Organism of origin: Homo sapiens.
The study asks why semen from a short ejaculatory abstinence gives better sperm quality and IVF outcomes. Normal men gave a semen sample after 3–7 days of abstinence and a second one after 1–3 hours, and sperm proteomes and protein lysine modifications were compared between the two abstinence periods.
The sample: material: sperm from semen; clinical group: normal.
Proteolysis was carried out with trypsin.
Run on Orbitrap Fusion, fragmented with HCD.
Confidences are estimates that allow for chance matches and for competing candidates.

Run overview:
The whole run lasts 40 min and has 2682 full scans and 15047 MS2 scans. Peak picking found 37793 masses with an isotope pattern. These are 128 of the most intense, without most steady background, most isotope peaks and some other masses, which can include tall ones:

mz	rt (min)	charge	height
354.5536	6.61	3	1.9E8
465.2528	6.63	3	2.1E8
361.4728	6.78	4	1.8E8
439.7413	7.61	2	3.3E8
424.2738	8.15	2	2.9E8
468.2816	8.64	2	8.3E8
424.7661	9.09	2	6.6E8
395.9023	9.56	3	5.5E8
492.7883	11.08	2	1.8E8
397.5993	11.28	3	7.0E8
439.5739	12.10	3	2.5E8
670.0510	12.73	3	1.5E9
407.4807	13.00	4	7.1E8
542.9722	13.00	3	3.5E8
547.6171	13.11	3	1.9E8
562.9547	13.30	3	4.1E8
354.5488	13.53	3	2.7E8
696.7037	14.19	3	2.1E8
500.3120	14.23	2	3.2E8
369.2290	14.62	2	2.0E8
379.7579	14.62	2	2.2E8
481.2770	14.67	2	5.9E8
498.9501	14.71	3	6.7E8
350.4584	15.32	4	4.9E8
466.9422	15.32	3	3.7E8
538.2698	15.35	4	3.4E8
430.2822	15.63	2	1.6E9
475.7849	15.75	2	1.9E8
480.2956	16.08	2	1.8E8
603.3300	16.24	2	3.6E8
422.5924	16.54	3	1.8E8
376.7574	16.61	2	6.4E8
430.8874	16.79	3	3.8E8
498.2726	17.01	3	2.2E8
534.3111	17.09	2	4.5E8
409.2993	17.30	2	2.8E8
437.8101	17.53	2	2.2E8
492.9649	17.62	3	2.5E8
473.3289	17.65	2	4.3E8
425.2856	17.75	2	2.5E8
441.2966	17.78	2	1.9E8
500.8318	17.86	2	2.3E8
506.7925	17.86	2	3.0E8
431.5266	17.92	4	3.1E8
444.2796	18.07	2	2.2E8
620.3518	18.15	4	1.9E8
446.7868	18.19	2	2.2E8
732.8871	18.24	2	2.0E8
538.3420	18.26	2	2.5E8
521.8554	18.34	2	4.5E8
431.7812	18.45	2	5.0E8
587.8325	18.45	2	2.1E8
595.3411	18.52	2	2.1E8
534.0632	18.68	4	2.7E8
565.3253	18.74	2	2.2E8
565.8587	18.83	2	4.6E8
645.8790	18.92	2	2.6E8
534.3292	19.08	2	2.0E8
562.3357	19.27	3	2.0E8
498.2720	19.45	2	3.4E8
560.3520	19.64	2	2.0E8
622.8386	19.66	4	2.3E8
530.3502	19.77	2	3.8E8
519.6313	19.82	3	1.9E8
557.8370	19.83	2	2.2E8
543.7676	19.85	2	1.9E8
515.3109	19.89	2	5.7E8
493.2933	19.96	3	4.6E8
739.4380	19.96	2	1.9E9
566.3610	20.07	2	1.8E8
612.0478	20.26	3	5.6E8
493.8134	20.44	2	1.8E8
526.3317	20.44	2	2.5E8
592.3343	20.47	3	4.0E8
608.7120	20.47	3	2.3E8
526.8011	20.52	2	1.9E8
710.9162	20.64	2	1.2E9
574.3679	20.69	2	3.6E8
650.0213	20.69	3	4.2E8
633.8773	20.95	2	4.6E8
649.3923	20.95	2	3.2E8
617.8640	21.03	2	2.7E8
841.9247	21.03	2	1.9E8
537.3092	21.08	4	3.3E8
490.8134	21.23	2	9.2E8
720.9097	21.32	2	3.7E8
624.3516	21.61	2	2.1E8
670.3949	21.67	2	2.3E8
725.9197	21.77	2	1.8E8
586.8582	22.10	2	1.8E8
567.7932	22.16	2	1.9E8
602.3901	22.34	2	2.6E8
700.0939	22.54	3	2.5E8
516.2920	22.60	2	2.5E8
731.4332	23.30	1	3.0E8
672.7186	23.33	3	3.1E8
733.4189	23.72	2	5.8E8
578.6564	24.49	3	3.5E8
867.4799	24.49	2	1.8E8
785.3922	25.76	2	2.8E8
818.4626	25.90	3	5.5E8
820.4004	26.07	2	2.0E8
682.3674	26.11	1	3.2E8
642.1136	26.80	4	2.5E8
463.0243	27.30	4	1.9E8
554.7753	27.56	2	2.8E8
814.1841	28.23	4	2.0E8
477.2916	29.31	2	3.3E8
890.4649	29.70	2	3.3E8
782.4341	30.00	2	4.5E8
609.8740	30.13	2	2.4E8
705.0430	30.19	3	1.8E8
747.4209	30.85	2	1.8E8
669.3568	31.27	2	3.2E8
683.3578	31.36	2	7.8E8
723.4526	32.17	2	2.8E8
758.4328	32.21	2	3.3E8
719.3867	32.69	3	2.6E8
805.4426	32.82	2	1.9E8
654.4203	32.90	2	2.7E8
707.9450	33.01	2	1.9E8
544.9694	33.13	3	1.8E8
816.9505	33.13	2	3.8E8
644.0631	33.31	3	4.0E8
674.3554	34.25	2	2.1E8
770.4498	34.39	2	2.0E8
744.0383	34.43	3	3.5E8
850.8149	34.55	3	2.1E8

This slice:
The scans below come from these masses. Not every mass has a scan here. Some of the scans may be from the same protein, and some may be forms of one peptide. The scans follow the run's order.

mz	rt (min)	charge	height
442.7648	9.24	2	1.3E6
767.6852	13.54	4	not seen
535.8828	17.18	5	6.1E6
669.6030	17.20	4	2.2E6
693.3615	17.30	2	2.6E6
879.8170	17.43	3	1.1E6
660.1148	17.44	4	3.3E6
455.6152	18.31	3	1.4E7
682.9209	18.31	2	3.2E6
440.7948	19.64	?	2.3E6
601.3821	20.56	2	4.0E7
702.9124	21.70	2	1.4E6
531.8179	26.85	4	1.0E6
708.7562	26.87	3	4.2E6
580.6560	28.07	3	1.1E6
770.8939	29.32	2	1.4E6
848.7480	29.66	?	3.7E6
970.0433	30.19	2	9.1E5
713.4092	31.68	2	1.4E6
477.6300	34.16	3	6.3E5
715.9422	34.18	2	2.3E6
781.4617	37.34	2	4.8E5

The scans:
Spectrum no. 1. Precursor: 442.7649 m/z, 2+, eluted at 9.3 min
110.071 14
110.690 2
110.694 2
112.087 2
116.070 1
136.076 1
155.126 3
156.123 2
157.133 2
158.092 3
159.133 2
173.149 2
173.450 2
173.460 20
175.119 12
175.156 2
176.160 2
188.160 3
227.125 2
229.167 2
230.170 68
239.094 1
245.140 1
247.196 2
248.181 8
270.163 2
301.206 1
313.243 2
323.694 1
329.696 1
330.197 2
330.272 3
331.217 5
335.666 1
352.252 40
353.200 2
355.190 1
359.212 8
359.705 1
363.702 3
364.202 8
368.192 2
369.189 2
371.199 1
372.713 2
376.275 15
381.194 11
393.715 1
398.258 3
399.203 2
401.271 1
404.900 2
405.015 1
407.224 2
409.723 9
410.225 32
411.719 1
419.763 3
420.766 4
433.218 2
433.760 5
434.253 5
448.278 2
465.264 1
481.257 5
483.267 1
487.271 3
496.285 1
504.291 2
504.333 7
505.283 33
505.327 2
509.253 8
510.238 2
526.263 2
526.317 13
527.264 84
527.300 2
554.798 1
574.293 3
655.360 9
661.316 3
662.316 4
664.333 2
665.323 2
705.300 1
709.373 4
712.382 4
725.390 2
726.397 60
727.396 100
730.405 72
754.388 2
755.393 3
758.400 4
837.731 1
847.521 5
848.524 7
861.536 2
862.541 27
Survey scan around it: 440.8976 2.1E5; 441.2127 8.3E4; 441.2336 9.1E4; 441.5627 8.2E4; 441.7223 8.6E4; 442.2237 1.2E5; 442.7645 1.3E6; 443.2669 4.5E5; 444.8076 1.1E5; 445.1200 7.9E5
Match: unknown

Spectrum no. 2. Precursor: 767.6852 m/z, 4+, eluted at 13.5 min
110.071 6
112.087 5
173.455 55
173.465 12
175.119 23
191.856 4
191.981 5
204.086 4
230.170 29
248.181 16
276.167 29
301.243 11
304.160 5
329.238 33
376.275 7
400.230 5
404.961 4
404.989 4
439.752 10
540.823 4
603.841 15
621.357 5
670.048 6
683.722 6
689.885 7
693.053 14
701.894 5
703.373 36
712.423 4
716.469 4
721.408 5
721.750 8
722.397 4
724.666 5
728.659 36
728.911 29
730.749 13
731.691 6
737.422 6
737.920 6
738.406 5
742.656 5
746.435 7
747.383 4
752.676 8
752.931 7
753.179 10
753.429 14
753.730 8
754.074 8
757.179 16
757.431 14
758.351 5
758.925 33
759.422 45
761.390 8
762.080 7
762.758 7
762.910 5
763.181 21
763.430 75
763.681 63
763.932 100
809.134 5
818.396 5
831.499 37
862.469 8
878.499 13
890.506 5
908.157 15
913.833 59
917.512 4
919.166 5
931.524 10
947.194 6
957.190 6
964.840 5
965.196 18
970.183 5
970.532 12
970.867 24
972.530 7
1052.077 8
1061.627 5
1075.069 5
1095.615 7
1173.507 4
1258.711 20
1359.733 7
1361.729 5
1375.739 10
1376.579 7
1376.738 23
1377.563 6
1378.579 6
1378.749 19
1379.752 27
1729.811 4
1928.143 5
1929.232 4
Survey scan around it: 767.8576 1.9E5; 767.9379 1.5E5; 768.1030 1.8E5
Match: [+229.1629]-VPASQPRPESK[+229.1629]PESQIPPQRPQR
Estimated confidence: probable
Next best: -
From: Ras GTPase-activating protein-binding protein 1 (G3BP1, Q13283)
What each peak is: 112.087 R-NH3 immonium, 175.119 y1, 230.170 whole tag, 301.243 a1, 329.238 b1, 400.230 y3, 439.752 y7(2+), 603.841 y10(2+), 621.357 b13(3+), 693.053 b15(3+), 712.423 b5, 730.749 b16(3+), 763.181 parent-H2O(4+), 763.430 parent-NH3(4+), 763.681 parent-NH3(4+) 13C, 763.932 parent-NH3(4+) 13C2, 878.499 y7, 913.833 y22(3+), 931.524 b13(2+), 965.196 b22(3+), 1052.077 y16(2+), 1095.615 b16(2+), 1361.729 y22-NH3(2+)

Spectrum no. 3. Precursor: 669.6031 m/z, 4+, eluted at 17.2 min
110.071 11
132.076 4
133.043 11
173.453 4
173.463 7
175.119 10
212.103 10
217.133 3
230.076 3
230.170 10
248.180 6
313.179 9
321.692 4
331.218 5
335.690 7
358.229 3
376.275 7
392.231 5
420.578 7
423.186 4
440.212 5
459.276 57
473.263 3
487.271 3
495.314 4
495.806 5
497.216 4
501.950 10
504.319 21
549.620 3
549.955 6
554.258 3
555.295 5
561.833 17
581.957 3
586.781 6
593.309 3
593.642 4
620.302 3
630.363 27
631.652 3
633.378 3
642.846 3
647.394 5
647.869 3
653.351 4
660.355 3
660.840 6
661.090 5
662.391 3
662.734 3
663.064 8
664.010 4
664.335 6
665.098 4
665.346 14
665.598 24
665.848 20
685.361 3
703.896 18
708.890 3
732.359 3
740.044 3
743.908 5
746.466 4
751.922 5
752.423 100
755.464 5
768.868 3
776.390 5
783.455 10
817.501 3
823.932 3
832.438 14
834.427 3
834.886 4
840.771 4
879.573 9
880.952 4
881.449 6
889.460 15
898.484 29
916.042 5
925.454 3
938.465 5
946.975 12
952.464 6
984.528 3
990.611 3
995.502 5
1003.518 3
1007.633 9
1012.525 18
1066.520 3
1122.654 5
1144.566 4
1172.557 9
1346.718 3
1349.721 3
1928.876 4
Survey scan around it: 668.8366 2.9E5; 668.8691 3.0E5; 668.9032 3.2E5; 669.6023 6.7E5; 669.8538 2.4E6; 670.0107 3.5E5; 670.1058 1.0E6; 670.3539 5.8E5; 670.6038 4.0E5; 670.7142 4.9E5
Match: [+229.1629]-TQPNLDNC[+57.0215]PFHDQPHLK[+229.1629]R
Estimated confidence: confident
Next best: -
From: Cystatin-C (CST3, P01034)
What each peak is: 110.071 H immonium, 133.043 C(cam) immonium, 175.119 y1, 212.103 int(PN), 230.076 int(DN), 230.170 whole tag, 331.218 b1, 420.578 y8(3+), 440.212 int(PNLD), 459.276 b2, 495.806 y6-NH3(2+), 497.216 int(PFHD), 501.950 y10(3+), 504.319 y6(2+), 554.258 int(PNLDN), 555.295 y11(3+), 561.833 y7(2+), 593.309 y12(3+), 593.642 y12(3+) 13C, 630.363 y8(2+), 631.652 y13(3+), 653.351 b4-NH3, 665.098 parent-H2O(4+), 665.346 parent-NH3(4+), 665.598 parent-NH3(4+) 13C, 665.848 parent-NH3(4+) 13C2, 703.896 y9(2+), 743.908 y10-NH3(2+), 752.423 y10(2+), 755.464 a5, 783.455 b5, 823.932 y11-NH3(2+), 832.438 y11(2+), 834.427 b17(3+), 834.886 b12(2+), 879.573 y5, 880.952 y12-NH3(2+), 881.449 b6-NH3, 889.460 y12(2+), 898.484 b6, 938.465 y13-NH3(2+), 946.975 y13(2+), 984.528 a7, 990.611 y6-NH3, 995.502 b7-NH3, 1003.518 y14(2+), 1007.633 y6, 1012.525 b7, 1122.654 y7, 1144.566 a8, 1172.557 b8

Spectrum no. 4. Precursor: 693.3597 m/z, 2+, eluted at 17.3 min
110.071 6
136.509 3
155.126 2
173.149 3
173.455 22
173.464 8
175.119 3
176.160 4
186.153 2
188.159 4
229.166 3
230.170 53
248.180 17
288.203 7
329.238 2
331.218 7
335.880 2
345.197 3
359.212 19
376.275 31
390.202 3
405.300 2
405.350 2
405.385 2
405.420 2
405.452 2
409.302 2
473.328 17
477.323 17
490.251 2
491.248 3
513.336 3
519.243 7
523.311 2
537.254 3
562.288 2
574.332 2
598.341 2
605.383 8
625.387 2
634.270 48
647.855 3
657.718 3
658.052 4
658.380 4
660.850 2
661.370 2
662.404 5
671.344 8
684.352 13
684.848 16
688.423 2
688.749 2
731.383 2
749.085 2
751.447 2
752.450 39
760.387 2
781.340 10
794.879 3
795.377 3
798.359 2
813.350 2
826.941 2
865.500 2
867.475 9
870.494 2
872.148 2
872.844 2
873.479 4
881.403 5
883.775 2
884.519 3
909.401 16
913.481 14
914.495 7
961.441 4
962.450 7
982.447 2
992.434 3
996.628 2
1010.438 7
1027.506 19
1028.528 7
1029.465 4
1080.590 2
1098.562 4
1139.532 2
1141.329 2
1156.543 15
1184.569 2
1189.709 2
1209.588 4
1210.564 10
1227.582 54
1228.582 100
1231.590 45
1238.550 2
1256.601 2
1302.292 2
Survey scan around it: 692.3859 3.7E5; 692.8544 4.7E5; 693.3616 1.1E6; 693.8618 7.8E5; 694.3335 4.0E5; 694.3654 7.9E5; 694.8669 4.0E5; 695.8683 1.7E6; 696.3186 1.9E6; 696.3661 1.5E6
Match: [+229.1629]-EC[+57.0215]DFQTK[+229.1629]
Estimated confidence: confident
Next best: -
From: Myeloid differentiation primary response protein MyD88 (MYD88, Q99836)
What each peak is: 230.170 whole tag, 331.218 a1, 359.212 b1, 376.275 y1, 477.323 y2, 491.248 a2, 519.243 b2, 605.383 y3, 634.270 b3, 684.352 parent-H2O(2+), 684.848 parent-NH3(2+), 752.450 y4, 781.340 b4, 867.475 y5, 881.403 a5, 909.401 b5, 982.447 a6, 992.434 b6-H2O, 1010.438 b6, 1027.506 y6

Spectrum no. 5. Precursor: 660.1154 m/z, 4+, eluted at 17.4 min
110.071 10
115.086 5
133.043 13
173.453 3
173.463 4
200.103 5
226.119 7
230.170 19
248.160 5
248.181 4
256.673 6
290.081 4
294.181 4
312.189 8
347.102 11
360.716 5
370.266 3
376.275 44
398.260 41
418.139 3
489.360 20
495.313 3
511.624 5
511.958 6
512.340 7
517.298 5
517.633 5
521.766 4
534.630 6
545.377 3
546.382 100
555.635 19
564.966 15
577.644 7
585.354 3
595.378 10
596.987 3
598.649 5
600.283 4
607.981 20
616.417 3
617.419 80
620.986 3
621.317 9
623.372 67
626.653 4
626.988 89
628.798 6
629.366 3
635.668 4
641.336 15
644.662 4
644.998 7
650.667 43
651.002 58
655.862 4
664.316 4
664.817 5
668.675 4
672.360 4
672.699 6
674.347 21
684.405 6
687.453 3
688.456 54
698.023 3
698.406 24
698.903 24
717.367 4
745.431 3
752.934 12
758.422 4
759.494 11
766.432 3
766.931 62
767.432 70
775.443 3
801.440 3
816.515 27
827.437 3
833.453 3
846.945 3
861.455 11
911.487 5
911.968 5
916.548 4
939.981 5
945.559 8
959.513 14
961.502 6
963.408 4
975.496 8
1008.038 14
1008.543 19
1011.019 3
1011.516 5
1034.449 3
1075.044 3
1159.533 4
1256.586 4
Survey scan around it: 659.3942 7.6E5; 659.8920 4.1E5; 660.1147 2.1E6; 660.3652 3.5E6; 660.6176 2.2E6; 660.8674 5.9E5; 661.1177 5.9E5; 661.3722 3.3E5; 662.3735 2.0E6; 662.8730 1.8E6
Match: [+229.1629]-PAPQPPVPRPEHC[+57.0215]EGAAAGLK[+229.1629]
Estimated confidence: confident
Next best: -
From: Protein ZNRD2 (ZNRD2, O60232)
What each peak is: 110.071 H immonium, 133.043 C(cam) immonium, 200.103 int(GAA), 226.119 int(PQ), 230.170 whole tag, 290.081 int(C[+57.0215]E), 294.181 int(PPV), 347.102 int(C[+57.0215]EG), 370.266 a2, 376.275 y1, 398.260 b2, 418.139 int(C[+57.0215]EGA), 489.360 y2, 495.313 b3, 511.624 b12(3+), 511.958 b12(3+) 13C, 546.382 y3, 564.966 b13(3+), 585.354 b9(2+), 595.378 a4, 607.981 b14(3+), 617.419 y4, 623.372 b4, 626.988 b15(3+), 650.667 b16(3+), 651.002 b16(3+) 13C, 655.862 parent-NH3(4+), 672.360 y17(3+), 672.699 y17(3+) 13C, 674.347 b17(3+), 688.456 y5, 698.023 b18(3+), 698.406 b11(2+), 698.903 b11(2+) 13C, 758.422 b12-NH3(2+), 759.494 y6, 766.931 b12(2+), 767.432 b12(2+) 13C, 816.515 y7, 846.945 b13(2+), 861.455 y14(2+), 916.548 b7, 939.981 b15(2+), 945.559 y8, 959.513 y16(2+), 975.496 b16(2+), 1008.038 y17(2+), 1008.543 y17(2+) 13C, 1011.019 b17(2+), 1011.516 b17(2+) 13C, 1075.044 b19(2+)

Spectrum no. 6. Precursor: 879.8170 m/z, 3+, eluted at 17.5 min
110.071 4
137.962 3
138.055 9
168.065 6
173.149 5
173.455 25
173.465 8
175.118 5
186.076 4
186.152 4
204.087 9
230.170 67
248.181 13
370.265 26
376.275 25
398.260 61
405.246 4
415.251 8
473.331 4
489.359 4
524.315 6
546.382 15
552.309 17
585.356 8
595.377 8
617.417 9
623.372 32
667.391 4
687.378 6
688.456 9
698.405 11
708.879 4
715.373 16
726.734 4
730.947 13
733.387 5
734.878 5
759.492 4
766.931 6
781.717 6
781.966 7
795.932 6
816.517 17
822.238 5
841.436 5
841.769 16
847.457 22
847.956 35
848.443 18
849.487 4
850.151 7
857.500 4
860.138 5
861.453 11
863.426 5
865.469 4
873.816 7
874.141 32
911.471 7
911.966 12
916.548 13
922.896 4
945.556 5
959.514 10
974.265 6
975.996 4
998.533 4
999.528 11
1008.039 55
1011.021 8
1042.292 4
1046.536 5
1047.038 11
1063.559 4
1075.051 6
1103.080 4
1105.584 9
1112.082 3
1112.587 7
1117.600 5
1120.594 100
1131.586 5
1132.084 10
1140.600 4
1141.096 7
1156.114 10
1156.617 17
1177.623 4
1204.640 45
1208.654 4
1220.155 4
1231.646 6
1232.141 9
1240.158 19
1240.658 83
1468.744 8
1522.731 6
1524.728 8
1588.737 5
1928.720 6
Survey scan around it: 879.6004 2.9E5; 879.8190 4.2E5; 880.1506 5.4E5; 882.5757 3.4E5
The same neutral mass as scan 5, at another charge and at about the same time. The peaks in common include scan 5's y4, y5, y6, y7, y8, y14(2+), y16(2+) and y17(2+).
Match: [+229.1629]-PAPQPPVPRPEHC[+57.0215]EGAAAGLK[+229.1629]
Estimated confidence: confident
Next best: -
From: Protein ZNRD2 (ZNRD2, O60232)
What each peak is: 110.071 H immonium, 230.170 whole tag, 370.265 a2, 376.275 y1, 398.260 b2, 489.359 y2, 546.382 y3, 585.356 b9(2+), 595.377 a4, 617.417 y4, 623.372 b4, 688.456 y5, 698.405 b11(2+), 734.878 y12(2+), 759.492 y6, 766.931 b12(2+), 816.517 y7, 861.453 y14(2+), 873.816 parent-H2O(3+), 874.141 parent-NH3(3+), 911.471 b14(2+), 911.966 b14(2+) 13C, 916.548 b7, 945.556 y8, 959.514 y16(2+), 999.528 y17-NH3(2+), 1008.039 y17(2+), 1011.021 b17(2+), 1046.536 b18(2+), 1047.038 b18(2+) 13C, 1063.559 y18-NH3(2+), 1075.051 b19(2+), 1105.584 y9, 1112.082 y19-NH3(2+), 1112.587 y19-NH3(2+) 13C, 1120.594 y19(2+), 1131.586 b20(2+), 1132.084 b20(2+) 13C, 1156.114 y20(2+), 1156.617 y20(2+) 13C, 1468.744 y12

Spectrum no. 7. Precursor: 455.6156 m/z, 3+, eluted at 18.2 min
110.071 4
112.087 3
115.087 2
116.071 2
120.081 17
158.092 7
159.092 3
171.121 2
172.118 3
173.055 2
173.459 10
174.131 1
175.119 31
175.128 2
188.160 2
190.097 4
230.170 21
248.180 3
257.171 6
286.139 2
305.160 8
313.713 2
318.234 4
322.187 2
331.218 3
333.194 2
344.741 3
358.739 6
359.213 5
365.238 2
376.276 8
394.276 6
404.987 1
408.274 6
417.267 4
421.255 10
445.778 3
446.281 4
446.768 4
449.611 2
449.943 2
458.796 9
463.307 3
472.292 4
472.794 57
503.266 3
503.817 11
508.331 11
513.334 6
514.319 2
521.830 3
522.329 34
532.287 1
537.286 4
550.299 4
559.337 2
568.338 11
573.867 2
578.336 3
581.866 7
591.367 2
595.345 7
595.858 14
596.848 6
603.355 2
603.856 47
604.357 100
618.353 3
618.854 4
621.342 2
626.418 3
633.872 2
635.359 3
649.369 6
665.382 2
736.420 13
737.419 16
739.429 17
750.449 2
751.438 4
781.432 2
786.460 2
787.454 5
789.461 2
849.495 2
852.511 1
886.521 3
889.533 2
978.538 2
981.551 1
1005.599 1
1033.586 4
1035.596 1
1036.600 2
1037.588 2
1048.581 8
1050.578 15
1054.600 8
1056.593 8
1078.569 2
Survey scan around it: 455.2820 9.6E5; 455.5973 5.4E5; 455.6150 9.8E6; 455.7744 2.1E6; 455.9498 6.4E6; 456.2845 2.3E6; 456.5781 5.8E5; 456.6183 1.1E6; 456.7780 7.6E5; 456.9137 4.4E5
Match: [+229.1629]-EK[+229.1629]VEVFR
Estimated confidence: confident
Next best: -
From: Intraflagellar transport protein 27 homolog (IFT27, Q9BW83)
What each peak is: 112.087 R-NH3 immonium, 120.081 F immonium, 158.092 y1-NH3, 175.119 y1, 230.170 whole tag, 305.160 y2-NH3, 322.187 y2, 331.218 a1, 358.739 b2(2+), 359.213 b1, 408.274 b3(2+), 421.255 y3, 449.611 parent-H2O(3+), 449.943 parent-NH3(3+), 472.794 b4(2+), 503.817 y6(2+), 522.329 b5(2+), 532.287 y4-H2O, 550.299 y4, 595.858 b6(2+), 649.369 y5

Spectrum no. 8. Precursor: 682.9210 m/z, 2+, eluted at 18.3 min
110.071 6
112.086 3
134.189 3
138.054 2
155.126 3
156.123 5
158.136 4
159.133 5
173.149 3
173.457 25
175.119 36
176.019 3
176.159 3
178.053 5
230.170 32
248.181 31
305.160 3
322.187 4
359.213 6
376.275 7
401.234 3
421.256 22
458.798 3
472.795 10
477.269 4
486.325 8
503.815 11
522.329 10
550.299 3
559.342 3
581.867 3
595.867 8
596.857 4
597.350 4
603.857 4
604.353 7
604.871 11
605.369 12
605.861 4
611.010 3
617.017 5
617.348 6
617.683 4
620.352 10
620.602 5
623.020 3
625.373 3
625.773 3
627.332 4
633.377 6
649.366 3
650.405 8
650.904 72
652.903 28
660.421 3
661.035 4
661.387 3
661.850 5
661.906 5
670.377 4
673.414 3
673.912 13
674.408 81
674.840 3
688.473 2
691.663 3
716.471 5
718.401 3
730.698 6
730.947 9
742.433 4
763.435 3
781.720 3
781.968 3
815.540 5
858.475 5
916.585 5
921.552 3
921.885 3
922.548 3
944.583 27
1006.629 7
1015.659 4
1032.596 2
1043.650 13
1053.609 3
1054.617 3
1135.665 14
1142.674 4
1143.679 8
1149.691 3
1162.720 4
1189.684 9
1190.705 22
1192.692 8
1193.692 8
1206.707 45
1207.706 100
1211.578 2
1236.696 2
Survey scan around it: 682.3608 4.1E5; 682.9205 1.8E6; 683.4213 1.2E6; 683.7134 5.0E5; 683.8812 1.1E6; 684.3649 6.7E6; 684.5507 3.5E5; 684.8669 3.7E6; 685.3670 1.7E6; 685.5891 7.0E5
Same neutral mass as scan 7, at another charge and at about the same time. Shared peaks include scan 7's b5(2+), b6(2+), y1, y2, y3, y4, y5 and y6(2+).
Match: [+229.1629]-EK[+229.1629]VEVFR
Estimated confidence: confident
Next best: -
From: Intraflagellar transport protein 27 homolog (IFT27, Q9BW83)
What each peak is: 112.086 R-NH3 immonium, 175.119 y1, 230.170 whole tag, 305.160 y2-NH3, 322.187 y2, 359.213 b1, 421.256 y3, 472.795 b4(2+), 503.815 y6(2+), 522.329 b5(2+), 550.299 y4, 595.867 b6(2+), 649.366 y5, 673.912 parent-H2O(2+), 674.408 parent-NH3(2+), 688.473 a2, 716.471 b2, 815.540 b3, 916.585 a4, 944.583 b4, 1006.629 y6, 1015.659 a5, 1043.650 b5

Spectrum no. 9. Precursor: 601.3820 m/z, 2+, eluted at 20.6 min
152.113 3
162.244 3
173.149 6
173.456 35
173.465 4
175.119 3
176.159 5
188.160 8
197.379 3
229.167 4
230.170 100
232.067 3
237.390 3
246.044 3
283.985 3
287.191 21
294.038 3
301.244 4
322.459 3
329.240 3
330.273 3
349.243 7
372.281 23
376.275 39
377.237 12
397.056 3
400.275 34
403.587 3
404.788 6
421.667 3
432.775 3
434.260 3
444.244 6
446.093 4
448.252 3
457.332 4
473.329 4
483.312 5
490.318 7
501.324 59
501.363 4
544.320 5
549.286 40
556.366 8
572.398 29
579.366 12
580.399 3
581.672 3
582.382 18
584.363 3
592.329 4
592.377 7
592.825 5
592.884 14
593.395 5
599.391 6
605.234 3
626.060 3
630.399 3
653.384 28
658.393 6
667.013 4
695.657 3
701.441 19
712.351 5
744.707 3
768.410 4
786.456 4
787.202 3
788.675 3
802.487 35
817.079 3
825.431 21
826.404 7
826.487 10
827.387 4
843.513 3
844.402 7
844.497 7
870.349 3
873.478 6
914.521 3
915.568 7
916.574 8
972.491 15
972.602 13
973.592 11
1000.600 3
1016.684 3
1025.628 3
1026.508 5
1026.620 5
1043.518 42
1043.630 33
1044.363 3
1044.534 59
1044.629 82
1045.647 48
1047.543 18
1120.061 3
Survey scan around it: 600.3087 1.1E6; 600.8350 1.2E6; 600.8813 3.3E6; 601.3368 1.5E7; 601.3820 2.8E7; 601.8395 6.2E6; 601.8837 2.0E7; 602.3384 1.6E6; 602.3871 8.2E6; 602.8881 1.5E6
Match: none found

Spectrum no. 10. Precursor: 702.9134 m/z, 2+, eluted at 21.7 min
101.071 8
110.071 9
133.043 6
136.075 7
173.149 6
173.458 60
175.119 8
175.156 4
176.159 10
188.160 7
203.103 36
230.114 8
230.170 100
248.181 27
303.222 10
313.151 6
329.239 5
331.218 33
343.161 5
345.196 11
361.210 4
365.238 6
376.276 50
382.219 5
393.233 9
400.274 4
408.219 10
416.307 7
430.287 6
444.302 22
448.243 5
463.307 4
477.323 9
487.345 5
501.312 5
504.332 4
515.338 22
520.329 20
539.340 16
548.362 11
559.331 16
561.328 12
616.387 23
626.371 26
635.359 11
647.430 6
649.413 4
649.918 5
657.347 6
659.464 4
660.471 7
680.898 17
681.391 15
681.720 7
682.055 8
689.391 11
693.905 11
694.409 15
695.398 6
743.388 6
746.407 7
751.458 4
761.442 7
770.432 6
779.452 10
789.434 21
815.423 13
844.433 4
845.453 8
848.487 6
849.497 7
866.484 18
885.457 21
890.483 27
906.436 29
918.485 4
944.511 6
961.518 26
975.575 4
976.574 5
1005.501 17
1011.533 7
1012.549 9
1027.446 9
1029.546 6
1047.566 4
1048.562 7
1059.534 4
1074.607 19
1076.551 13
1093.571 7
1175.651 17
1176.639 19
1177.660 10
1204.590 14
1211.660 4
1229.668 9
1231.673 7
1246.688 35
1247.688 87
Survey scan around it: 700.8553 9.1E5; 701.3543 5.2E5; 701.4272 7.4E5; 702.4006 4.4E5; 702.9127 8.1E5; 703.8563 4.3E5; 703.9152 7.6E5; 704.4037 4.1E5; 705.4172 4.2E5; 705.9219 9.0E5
Match: [+229.1629]-TLATYSYK[+229.1629]
Estimated confidence: confident
Next best: -
From: Cell division cycle protein 16 homolog (CDC16, Q13042)
What each peak is: 136.075 Y immonium, 230.170 whole tag, 303.222 a1, 331.218 b1, 376.276 y1, 416.307 a2, 444.302 b2, 487.345 a3, 515.338 b3, 539.340 y2, 616.387 b4, 626.371 y3, 693.905 parent-H2O(2+), 694.409 parent-H2O(2+) 13C, 751.458 a5, 761.442 b5-H2O, 779.452 b5, 789.434 y4, 866.484 b6, 890.483 y5, 961.518 y6, 1011.533 b7-H2O, 1029.546 b7, 1074.607 y7

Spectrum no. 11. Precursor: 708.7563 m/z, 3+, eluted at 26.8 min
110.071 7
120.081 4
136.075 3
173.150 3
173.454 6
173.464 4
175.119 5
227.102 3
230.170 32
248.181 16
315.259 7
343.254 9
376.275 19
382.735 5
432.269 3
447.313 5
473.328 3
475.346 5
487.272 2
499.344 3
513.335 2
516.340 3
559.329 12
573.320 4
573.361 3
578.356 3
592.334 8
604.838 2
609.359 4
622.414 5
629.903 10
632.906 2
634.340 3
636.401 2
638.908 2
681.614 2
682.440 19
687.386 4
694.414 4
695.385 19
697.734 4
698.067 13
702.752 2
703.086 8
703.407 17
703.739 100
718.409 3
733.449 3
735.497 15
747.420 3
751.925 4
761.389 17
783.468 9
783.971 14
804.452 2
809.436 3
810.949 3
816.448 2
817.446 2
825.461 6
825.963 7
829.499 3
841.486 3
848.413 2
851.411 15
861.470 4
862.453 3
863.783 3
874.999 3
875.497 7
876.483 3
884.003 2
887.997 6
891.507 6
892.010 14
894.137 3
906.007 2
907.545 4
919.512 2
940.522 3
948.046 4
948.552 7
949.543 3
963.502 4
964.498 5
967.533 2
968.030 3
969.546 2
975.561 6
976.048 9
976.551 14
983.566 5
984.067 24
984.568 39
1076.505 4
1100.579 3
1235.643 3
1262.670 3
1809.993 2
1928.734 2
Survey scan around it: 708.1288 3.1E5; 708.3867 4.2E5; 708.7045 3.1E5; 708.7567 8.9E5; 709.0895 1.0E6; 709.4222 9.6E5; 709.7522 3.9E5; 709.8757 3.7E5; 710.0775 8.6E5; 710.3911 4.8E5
Match: [+229.1629]-ITDSDVK[+229.1629]GDLFVK[+229.1629]
Estimated confidence: confident
Next best: -
From: Izumo sperm-egg fusion protein 1 (IZUMO1, Q8IYV9)
What each peak is: 120.081 F immonium, 230.170 whole tag, 315.259 a1, 343.254 b1, 376.275 y1, 475.346 y2, 559.329 b3, 609.359 b7(2+), 622.414 y3, 632.906 y7(2+), 682.440 y8(2+), 695.385 b9(2+), 702.752 parent-H2O(3+), 703.086 parent-NH3(3+), 735.497 y4, 751.925 b10(2+), 761.389 b5, 783.468 y10(2+), 783.971 y10(2+) 13C, 825.461 b11(2+), 825.963 b11(2+) 13C, 874.999 b12(2+), 891.507 y12(2+), 907.545 y6

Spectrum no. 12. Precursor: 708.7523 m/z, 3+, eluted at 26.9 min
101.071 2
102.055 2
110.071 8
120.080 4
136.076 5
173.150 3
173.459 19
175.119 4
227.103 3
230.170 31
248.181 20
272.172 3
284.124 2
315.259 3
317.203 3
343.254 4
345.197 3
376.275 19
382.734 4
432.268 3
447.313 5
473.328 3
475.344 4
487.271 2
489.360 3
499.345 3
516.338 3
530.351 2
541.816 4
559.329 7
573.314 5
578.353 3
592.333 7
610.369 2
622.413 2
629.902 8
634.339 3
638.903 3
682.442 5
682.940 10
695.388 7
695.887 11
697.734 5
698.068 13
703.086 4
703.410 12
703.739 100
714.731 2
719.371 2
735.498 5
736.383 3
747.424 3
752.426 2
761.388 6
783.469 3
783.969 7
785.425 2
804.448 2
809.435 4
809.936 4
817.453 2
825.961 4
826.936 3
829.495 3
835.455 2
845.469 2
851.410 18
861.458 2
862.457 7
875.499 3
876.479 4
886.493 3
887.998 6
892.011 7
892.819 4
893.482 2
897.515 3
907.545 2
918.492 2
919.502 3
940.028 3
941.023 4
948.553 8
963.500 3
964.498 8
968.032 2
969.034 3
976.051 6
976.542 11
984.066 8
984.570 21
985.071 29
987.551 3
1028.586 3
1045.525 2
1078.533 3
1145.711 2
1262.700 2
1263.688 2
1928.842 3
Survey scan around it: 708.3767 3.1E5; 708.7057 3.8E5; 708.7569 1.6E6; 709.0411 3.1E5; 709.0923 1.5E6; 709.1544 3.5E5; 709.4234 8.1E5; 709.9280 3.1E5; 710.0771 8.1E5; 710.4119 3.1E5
Same precursor as scan 11 and at about the same time. The peaks in common include scan 11's b9(2+), y1, y2, y3, y4, y6, y8(2+) and y10(2+).
Match: [+229.1629]-ITDSDVK[+229.1629]GDLFVK[+229.1629]
Estimated confidence: probable
Next best: -
From: Izumo sperm-egg fusion protein 1 (IZUMO1, Q8IYV9)
What each peak is: 120.080 F immonium, 230.170 whole tag, 315.259 a1, 343.254 b1, 376.275 y1, 475.344 y2, 559.329 b3, 622.413 y3, 682.442 y8(2+), 695.388 b9(2+), 695.887 b9(2+) 13C, 703.086 parent-NH3(3+), 735.498 y4, 761.388 b5, 783.469 y10(2+), 907.545 y6

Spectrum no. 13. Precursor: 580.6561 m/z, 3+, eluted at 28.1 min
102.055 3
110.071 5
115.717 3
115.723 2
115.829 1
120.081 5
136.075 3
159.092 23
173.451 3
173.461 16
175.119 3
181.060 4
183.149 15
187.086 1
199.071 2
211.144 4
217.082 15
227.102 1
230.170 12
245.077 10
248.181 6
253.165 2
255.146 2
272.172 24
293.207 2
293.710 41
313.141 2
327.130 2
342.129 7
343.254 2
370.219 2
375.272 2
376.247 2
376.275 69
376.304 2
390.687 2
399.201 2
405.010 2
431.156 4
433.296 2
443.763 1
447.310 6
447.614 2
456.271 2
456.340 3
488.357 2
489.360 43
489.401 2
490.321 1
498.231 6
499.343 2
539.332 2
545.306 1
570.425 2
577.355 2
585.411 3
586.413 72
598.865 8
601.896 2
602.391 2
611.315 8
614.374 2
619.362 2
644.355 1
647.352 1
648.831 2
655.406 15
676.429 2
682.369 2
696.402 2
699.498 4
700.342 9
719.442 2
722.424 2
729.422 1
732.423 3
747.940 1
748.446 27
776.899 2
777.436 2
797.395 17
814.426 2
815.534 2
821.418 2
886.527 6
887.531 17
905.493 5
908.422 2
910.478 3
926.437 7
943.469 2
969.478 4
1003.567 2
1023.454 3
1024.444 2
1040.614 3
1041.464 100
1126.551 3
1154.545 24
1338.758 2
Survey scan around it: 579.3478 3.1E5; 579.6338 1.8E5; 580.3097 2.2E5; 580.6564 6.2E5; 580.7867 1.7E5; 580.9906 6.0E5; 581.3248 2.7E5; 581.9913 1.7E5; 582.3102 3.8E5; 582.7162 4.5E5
Match: DEWLRPEDLPIK[+229.1629]
Estimated confidence: confident
Next best: -
From: Serine--tRNA ligase, cytoplasmic (SARS1, P49591)
What each peak is: 102.055 E immonium, 159.092 W immonium, 183.149 int(LP-CO), 211.144 int(LP), 217.082 a2, 227.102 int(PE), 230.170 whole tag, 245.077 b2, 293.710 y3(2+), 342.129 int(PED), 376.275 y1, 390.687 b6-NH3(2+), 399.201 b6(2+), 431.156 b3, 456.271 int(WLR), 489.360 y2, 498.231 int(RPED), 586.413 y3, 598.865 y8(2+), 655.406 y9(2+), 699.498 y4, 700.342 b5, 748.446 y10(2+), 797.395 b6, 908.422 b7-H2O, 926.437 b7, 1023.454 b8-H2O, 1024.444 b8-NH3, 1040.614 y7, 1041.464 b8, 1126.551 a9, 1154.545 b9

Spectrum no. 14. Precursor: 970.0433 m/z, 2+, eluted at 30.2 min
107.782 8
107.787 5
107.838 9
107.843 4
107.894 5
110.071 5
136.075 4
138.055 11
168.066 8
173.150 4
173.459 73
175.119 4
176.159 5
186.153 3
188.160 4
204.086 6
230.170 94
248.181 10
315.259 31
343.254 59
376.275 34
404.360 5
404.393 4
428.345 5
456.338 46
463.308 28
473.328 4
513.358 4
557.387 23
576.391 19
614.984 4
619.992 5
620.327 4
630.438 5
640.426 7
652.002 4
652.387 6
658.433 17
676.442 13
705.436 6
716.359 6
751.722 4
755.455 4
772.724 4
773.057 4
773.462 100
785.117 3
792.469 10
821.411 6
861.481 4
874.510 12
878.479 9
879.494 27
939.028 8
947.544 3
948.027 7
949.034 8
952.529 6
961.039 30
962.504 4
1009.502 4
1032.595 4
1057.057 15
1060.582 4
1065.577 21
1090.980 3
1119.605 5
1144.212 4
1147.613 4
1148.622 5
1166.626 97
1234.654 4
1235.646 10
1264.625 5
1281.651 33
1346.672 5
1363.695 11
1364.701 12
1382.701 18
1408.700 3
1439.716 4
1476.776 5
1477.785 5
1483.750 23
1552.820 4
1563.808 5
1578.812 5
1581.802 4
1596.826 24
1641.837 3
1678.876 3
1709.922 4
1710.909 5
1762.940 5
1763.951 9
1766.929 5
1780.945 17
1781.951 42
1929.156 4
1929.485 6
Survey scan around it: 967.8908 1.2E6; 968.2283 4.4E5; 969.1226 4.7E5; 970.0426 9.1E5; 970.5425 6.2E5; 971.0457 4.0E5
Match: [+229.1629]-ILTTN[+0.9840]TWSSELSK[+229.1629]
Estimated confidence: confident
Next best: -
From: UDP-glucose 6-dehydrogenase (UGDH, O60701)
What each peak is: 230.170 whole tag, 315.259 a1, 343.254 b1, 376.275 y1, 428.345 a2, 456.338 b2, 463.308 y2, 557.387 b3, 576.391 y3, 630.438 a4, 640.426 b4-H2O, 658.433 b4, 705.436 y4, 755.455 b5-H2O, 773.462 b5, 792.469 y5, 861.481 y6-H2O, 874.510 b6, 879.494 y6, 961.039 parent-H2O(2+), 1032.595 a7, 1060.582 b7, 1065.577 y7, 1147.613 b8, 1148.622 y8-H2O, 1166.626 y8, 1234.654 b9, 1264.625 y9-NH3, 1281.651 y9, 1346.672 b10-NH3, 1363.695 b10, 1364.701 y10-H2O, 1382.701 y10, 1476.776 b11, 1477.785 b11 13C, 1483.750 y11, 1563.808 b12, 1578.812 y12-H2O, 1596.826 y12

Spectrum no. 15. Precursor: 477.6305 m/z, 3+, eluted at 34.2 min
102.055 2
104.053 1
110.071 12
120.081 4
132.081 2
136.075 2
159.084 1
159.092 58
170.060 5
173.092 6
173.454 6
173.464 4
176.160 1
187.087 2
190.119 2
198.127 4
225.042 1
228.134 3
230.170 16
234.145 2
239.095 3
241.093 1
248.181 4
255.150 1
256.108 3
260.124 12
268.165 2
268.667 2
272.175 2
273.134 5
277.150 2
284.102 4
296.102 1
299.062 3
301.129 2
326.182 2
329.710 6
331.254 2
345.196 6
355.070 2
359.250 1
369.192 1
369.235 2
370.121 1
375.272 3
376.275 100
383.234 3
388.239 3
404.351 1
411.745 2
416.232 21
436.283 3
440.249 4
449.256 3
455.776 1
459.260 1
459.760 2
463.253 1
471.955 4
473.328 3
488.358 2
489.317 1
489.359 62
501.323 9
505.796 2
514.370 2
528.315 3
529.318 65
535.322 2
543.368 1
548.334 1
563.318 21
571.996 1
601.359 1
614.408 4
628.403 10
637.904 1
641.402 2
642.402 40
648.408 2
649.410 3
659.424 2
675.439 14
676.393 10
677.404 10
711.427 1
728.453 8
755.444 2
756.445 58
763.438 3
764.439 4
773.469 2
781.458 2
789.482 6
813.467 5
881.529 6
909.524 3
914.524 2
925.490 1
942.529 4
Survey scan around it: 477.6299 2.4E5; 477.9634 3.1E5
Match: [+229.1629]-DALLNWLK[+229.1629]
Estimated confidence: confident
Next best: -
From: Phosphatidylinositol 4,5-bisphosphate 3-kinase catalytic subunit delta isoform (PIK3CD, O00329) (or a close relative)
What each peak is: 159.092 W immonium, 228.134 int(LN), 230.170 whole tag, 273.134 int(NW-CO), 301.129 int(NW), 329.710 y3-NH3(2+), 345.196 b1, 359.250 y1-NH3, 376.275 y1, 388.239 a2, 416.232 b2, 471.955 parent-NH3(3+), 489.359 y2, 501.323 a3, 529.318 b3, 614.408 a4, 642.402 b4, 675.439 y3, 728.453 a5, 756.445 b5, 789.482 y4, 914.524 a6, 925.490 b6-NH3, 942.529 b6

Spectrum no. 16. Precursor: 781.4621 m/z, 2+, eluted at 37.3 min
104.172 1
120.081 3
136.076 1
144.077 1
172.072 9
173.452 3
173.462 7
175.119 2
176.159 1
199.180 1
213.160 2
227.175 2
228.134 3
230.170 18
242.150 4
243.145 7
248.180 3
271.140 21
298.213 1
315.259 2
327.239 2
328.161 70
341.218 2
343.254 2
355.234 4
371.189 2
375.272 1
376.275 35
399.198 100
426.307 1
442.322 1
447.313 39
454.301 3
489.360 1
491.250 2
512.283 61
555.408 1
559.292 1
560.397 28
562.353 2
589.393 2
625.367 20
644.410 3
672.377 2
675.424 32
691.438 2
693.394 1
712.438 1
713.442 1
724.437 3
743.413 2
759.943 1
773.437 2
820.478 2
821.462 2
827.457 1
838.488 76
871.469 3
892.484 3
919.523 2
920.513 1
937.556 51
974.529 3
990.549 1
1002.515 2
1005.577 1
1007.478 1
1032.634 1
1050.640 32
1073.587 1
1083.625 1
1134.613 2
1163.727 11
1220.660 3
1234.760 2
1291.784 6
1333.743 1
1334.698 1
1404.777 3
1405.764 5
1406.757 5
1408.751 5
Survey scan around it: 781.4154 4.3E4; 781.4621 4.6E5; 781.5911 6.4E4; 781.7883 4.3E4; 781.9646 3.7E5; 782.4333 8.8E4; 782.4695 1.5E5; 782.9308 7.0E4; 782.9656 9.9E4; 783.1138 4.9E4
Match: none found

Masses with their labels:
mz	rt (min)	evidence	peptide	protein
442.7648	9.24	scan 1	unlabelled	-
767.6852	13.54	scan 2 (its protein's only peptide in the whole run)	[+229.1629]-VPASQPRPESK[+229.1629]PESQIPPQRPQR	G3BP1 (rests on one peptide)
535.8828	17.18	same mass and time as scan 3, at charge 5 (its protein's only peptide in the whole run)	[+229.1629]-TQPNLDNC[+57.0215]PFHDQPHLK[+229.1629]R	CST3 (rests on one peptide)
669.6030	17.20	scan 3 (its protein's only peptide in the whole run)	[+229.1629]-TQPNLDNC[+57.0215]PFHDQPHLK[+229.1629]R	CST3 (rests on one peptide)
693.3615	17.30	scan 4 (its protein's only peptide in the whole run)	[+229.1629]-EC[+57.0215]DFQTK[+229.1629]	MYD88 (rests on one peptide)
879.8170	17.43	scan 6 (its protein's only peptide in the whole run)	[+229.1629]-PAPQPPVPRPEHC[+57.0215]EGAAAGLK[+229.1629]	ZNRD2 (rests on one peptide)
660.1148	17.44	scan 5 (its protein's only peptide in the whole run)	[+229.1629]-PAPQPPVPRPEHC[+57.0215]EGAAAGLK[+229.1629]	ZNRD2 (rests on one peptide)
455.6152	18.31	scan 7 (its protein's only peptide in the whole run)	[+229.1629]-EK[+229.1629]VEVFR	IFT27 (rests on one peptide)
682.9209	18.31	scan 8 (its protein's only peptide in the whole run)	[+229.1629]-EK[+229.1629]VEVFR	IFT27 (rests on one peptide)
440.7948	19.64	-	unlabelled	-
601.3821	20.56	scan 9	unlabelled	-
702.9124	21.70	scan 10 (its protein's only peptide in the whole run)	[+229.1629]-TLATYSYK[+229.1629]	CDC16 (rests on one peptide)
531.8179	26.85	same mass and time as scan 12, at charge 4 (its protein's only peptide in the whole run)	[+229.1629]-ITDSDVK[+229.1629]GDLFVK[+229.1629]	IZUMO1 (rests on one peptide)
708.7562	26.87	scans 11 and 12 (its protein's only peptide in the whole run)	[+229.1629]-ITDSDVK[+229.1629]GDLFVK[+229.1629]	IZUMO1 (rests on one peptide)
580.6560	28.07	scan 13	DEWLRPEDLPIK[+229.1629]	SARS1
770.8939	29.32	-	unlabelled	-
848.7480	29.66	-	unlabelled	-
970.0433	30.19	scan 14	[+229.1629]-ILTTN[+0.9840]TWSSELSK[+229.1629]	UGDH
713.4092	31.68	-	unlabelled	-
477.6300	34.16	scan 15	[+229.1629]-DALLNWLK[+229.1629]	PIK3CD (or a close relative)
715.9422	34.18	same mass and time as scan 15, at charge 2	[+229.1629]-DALLNWLK[+229.1629]	PIK3CD (or a close relative)
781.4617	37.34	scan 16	unlabelled	-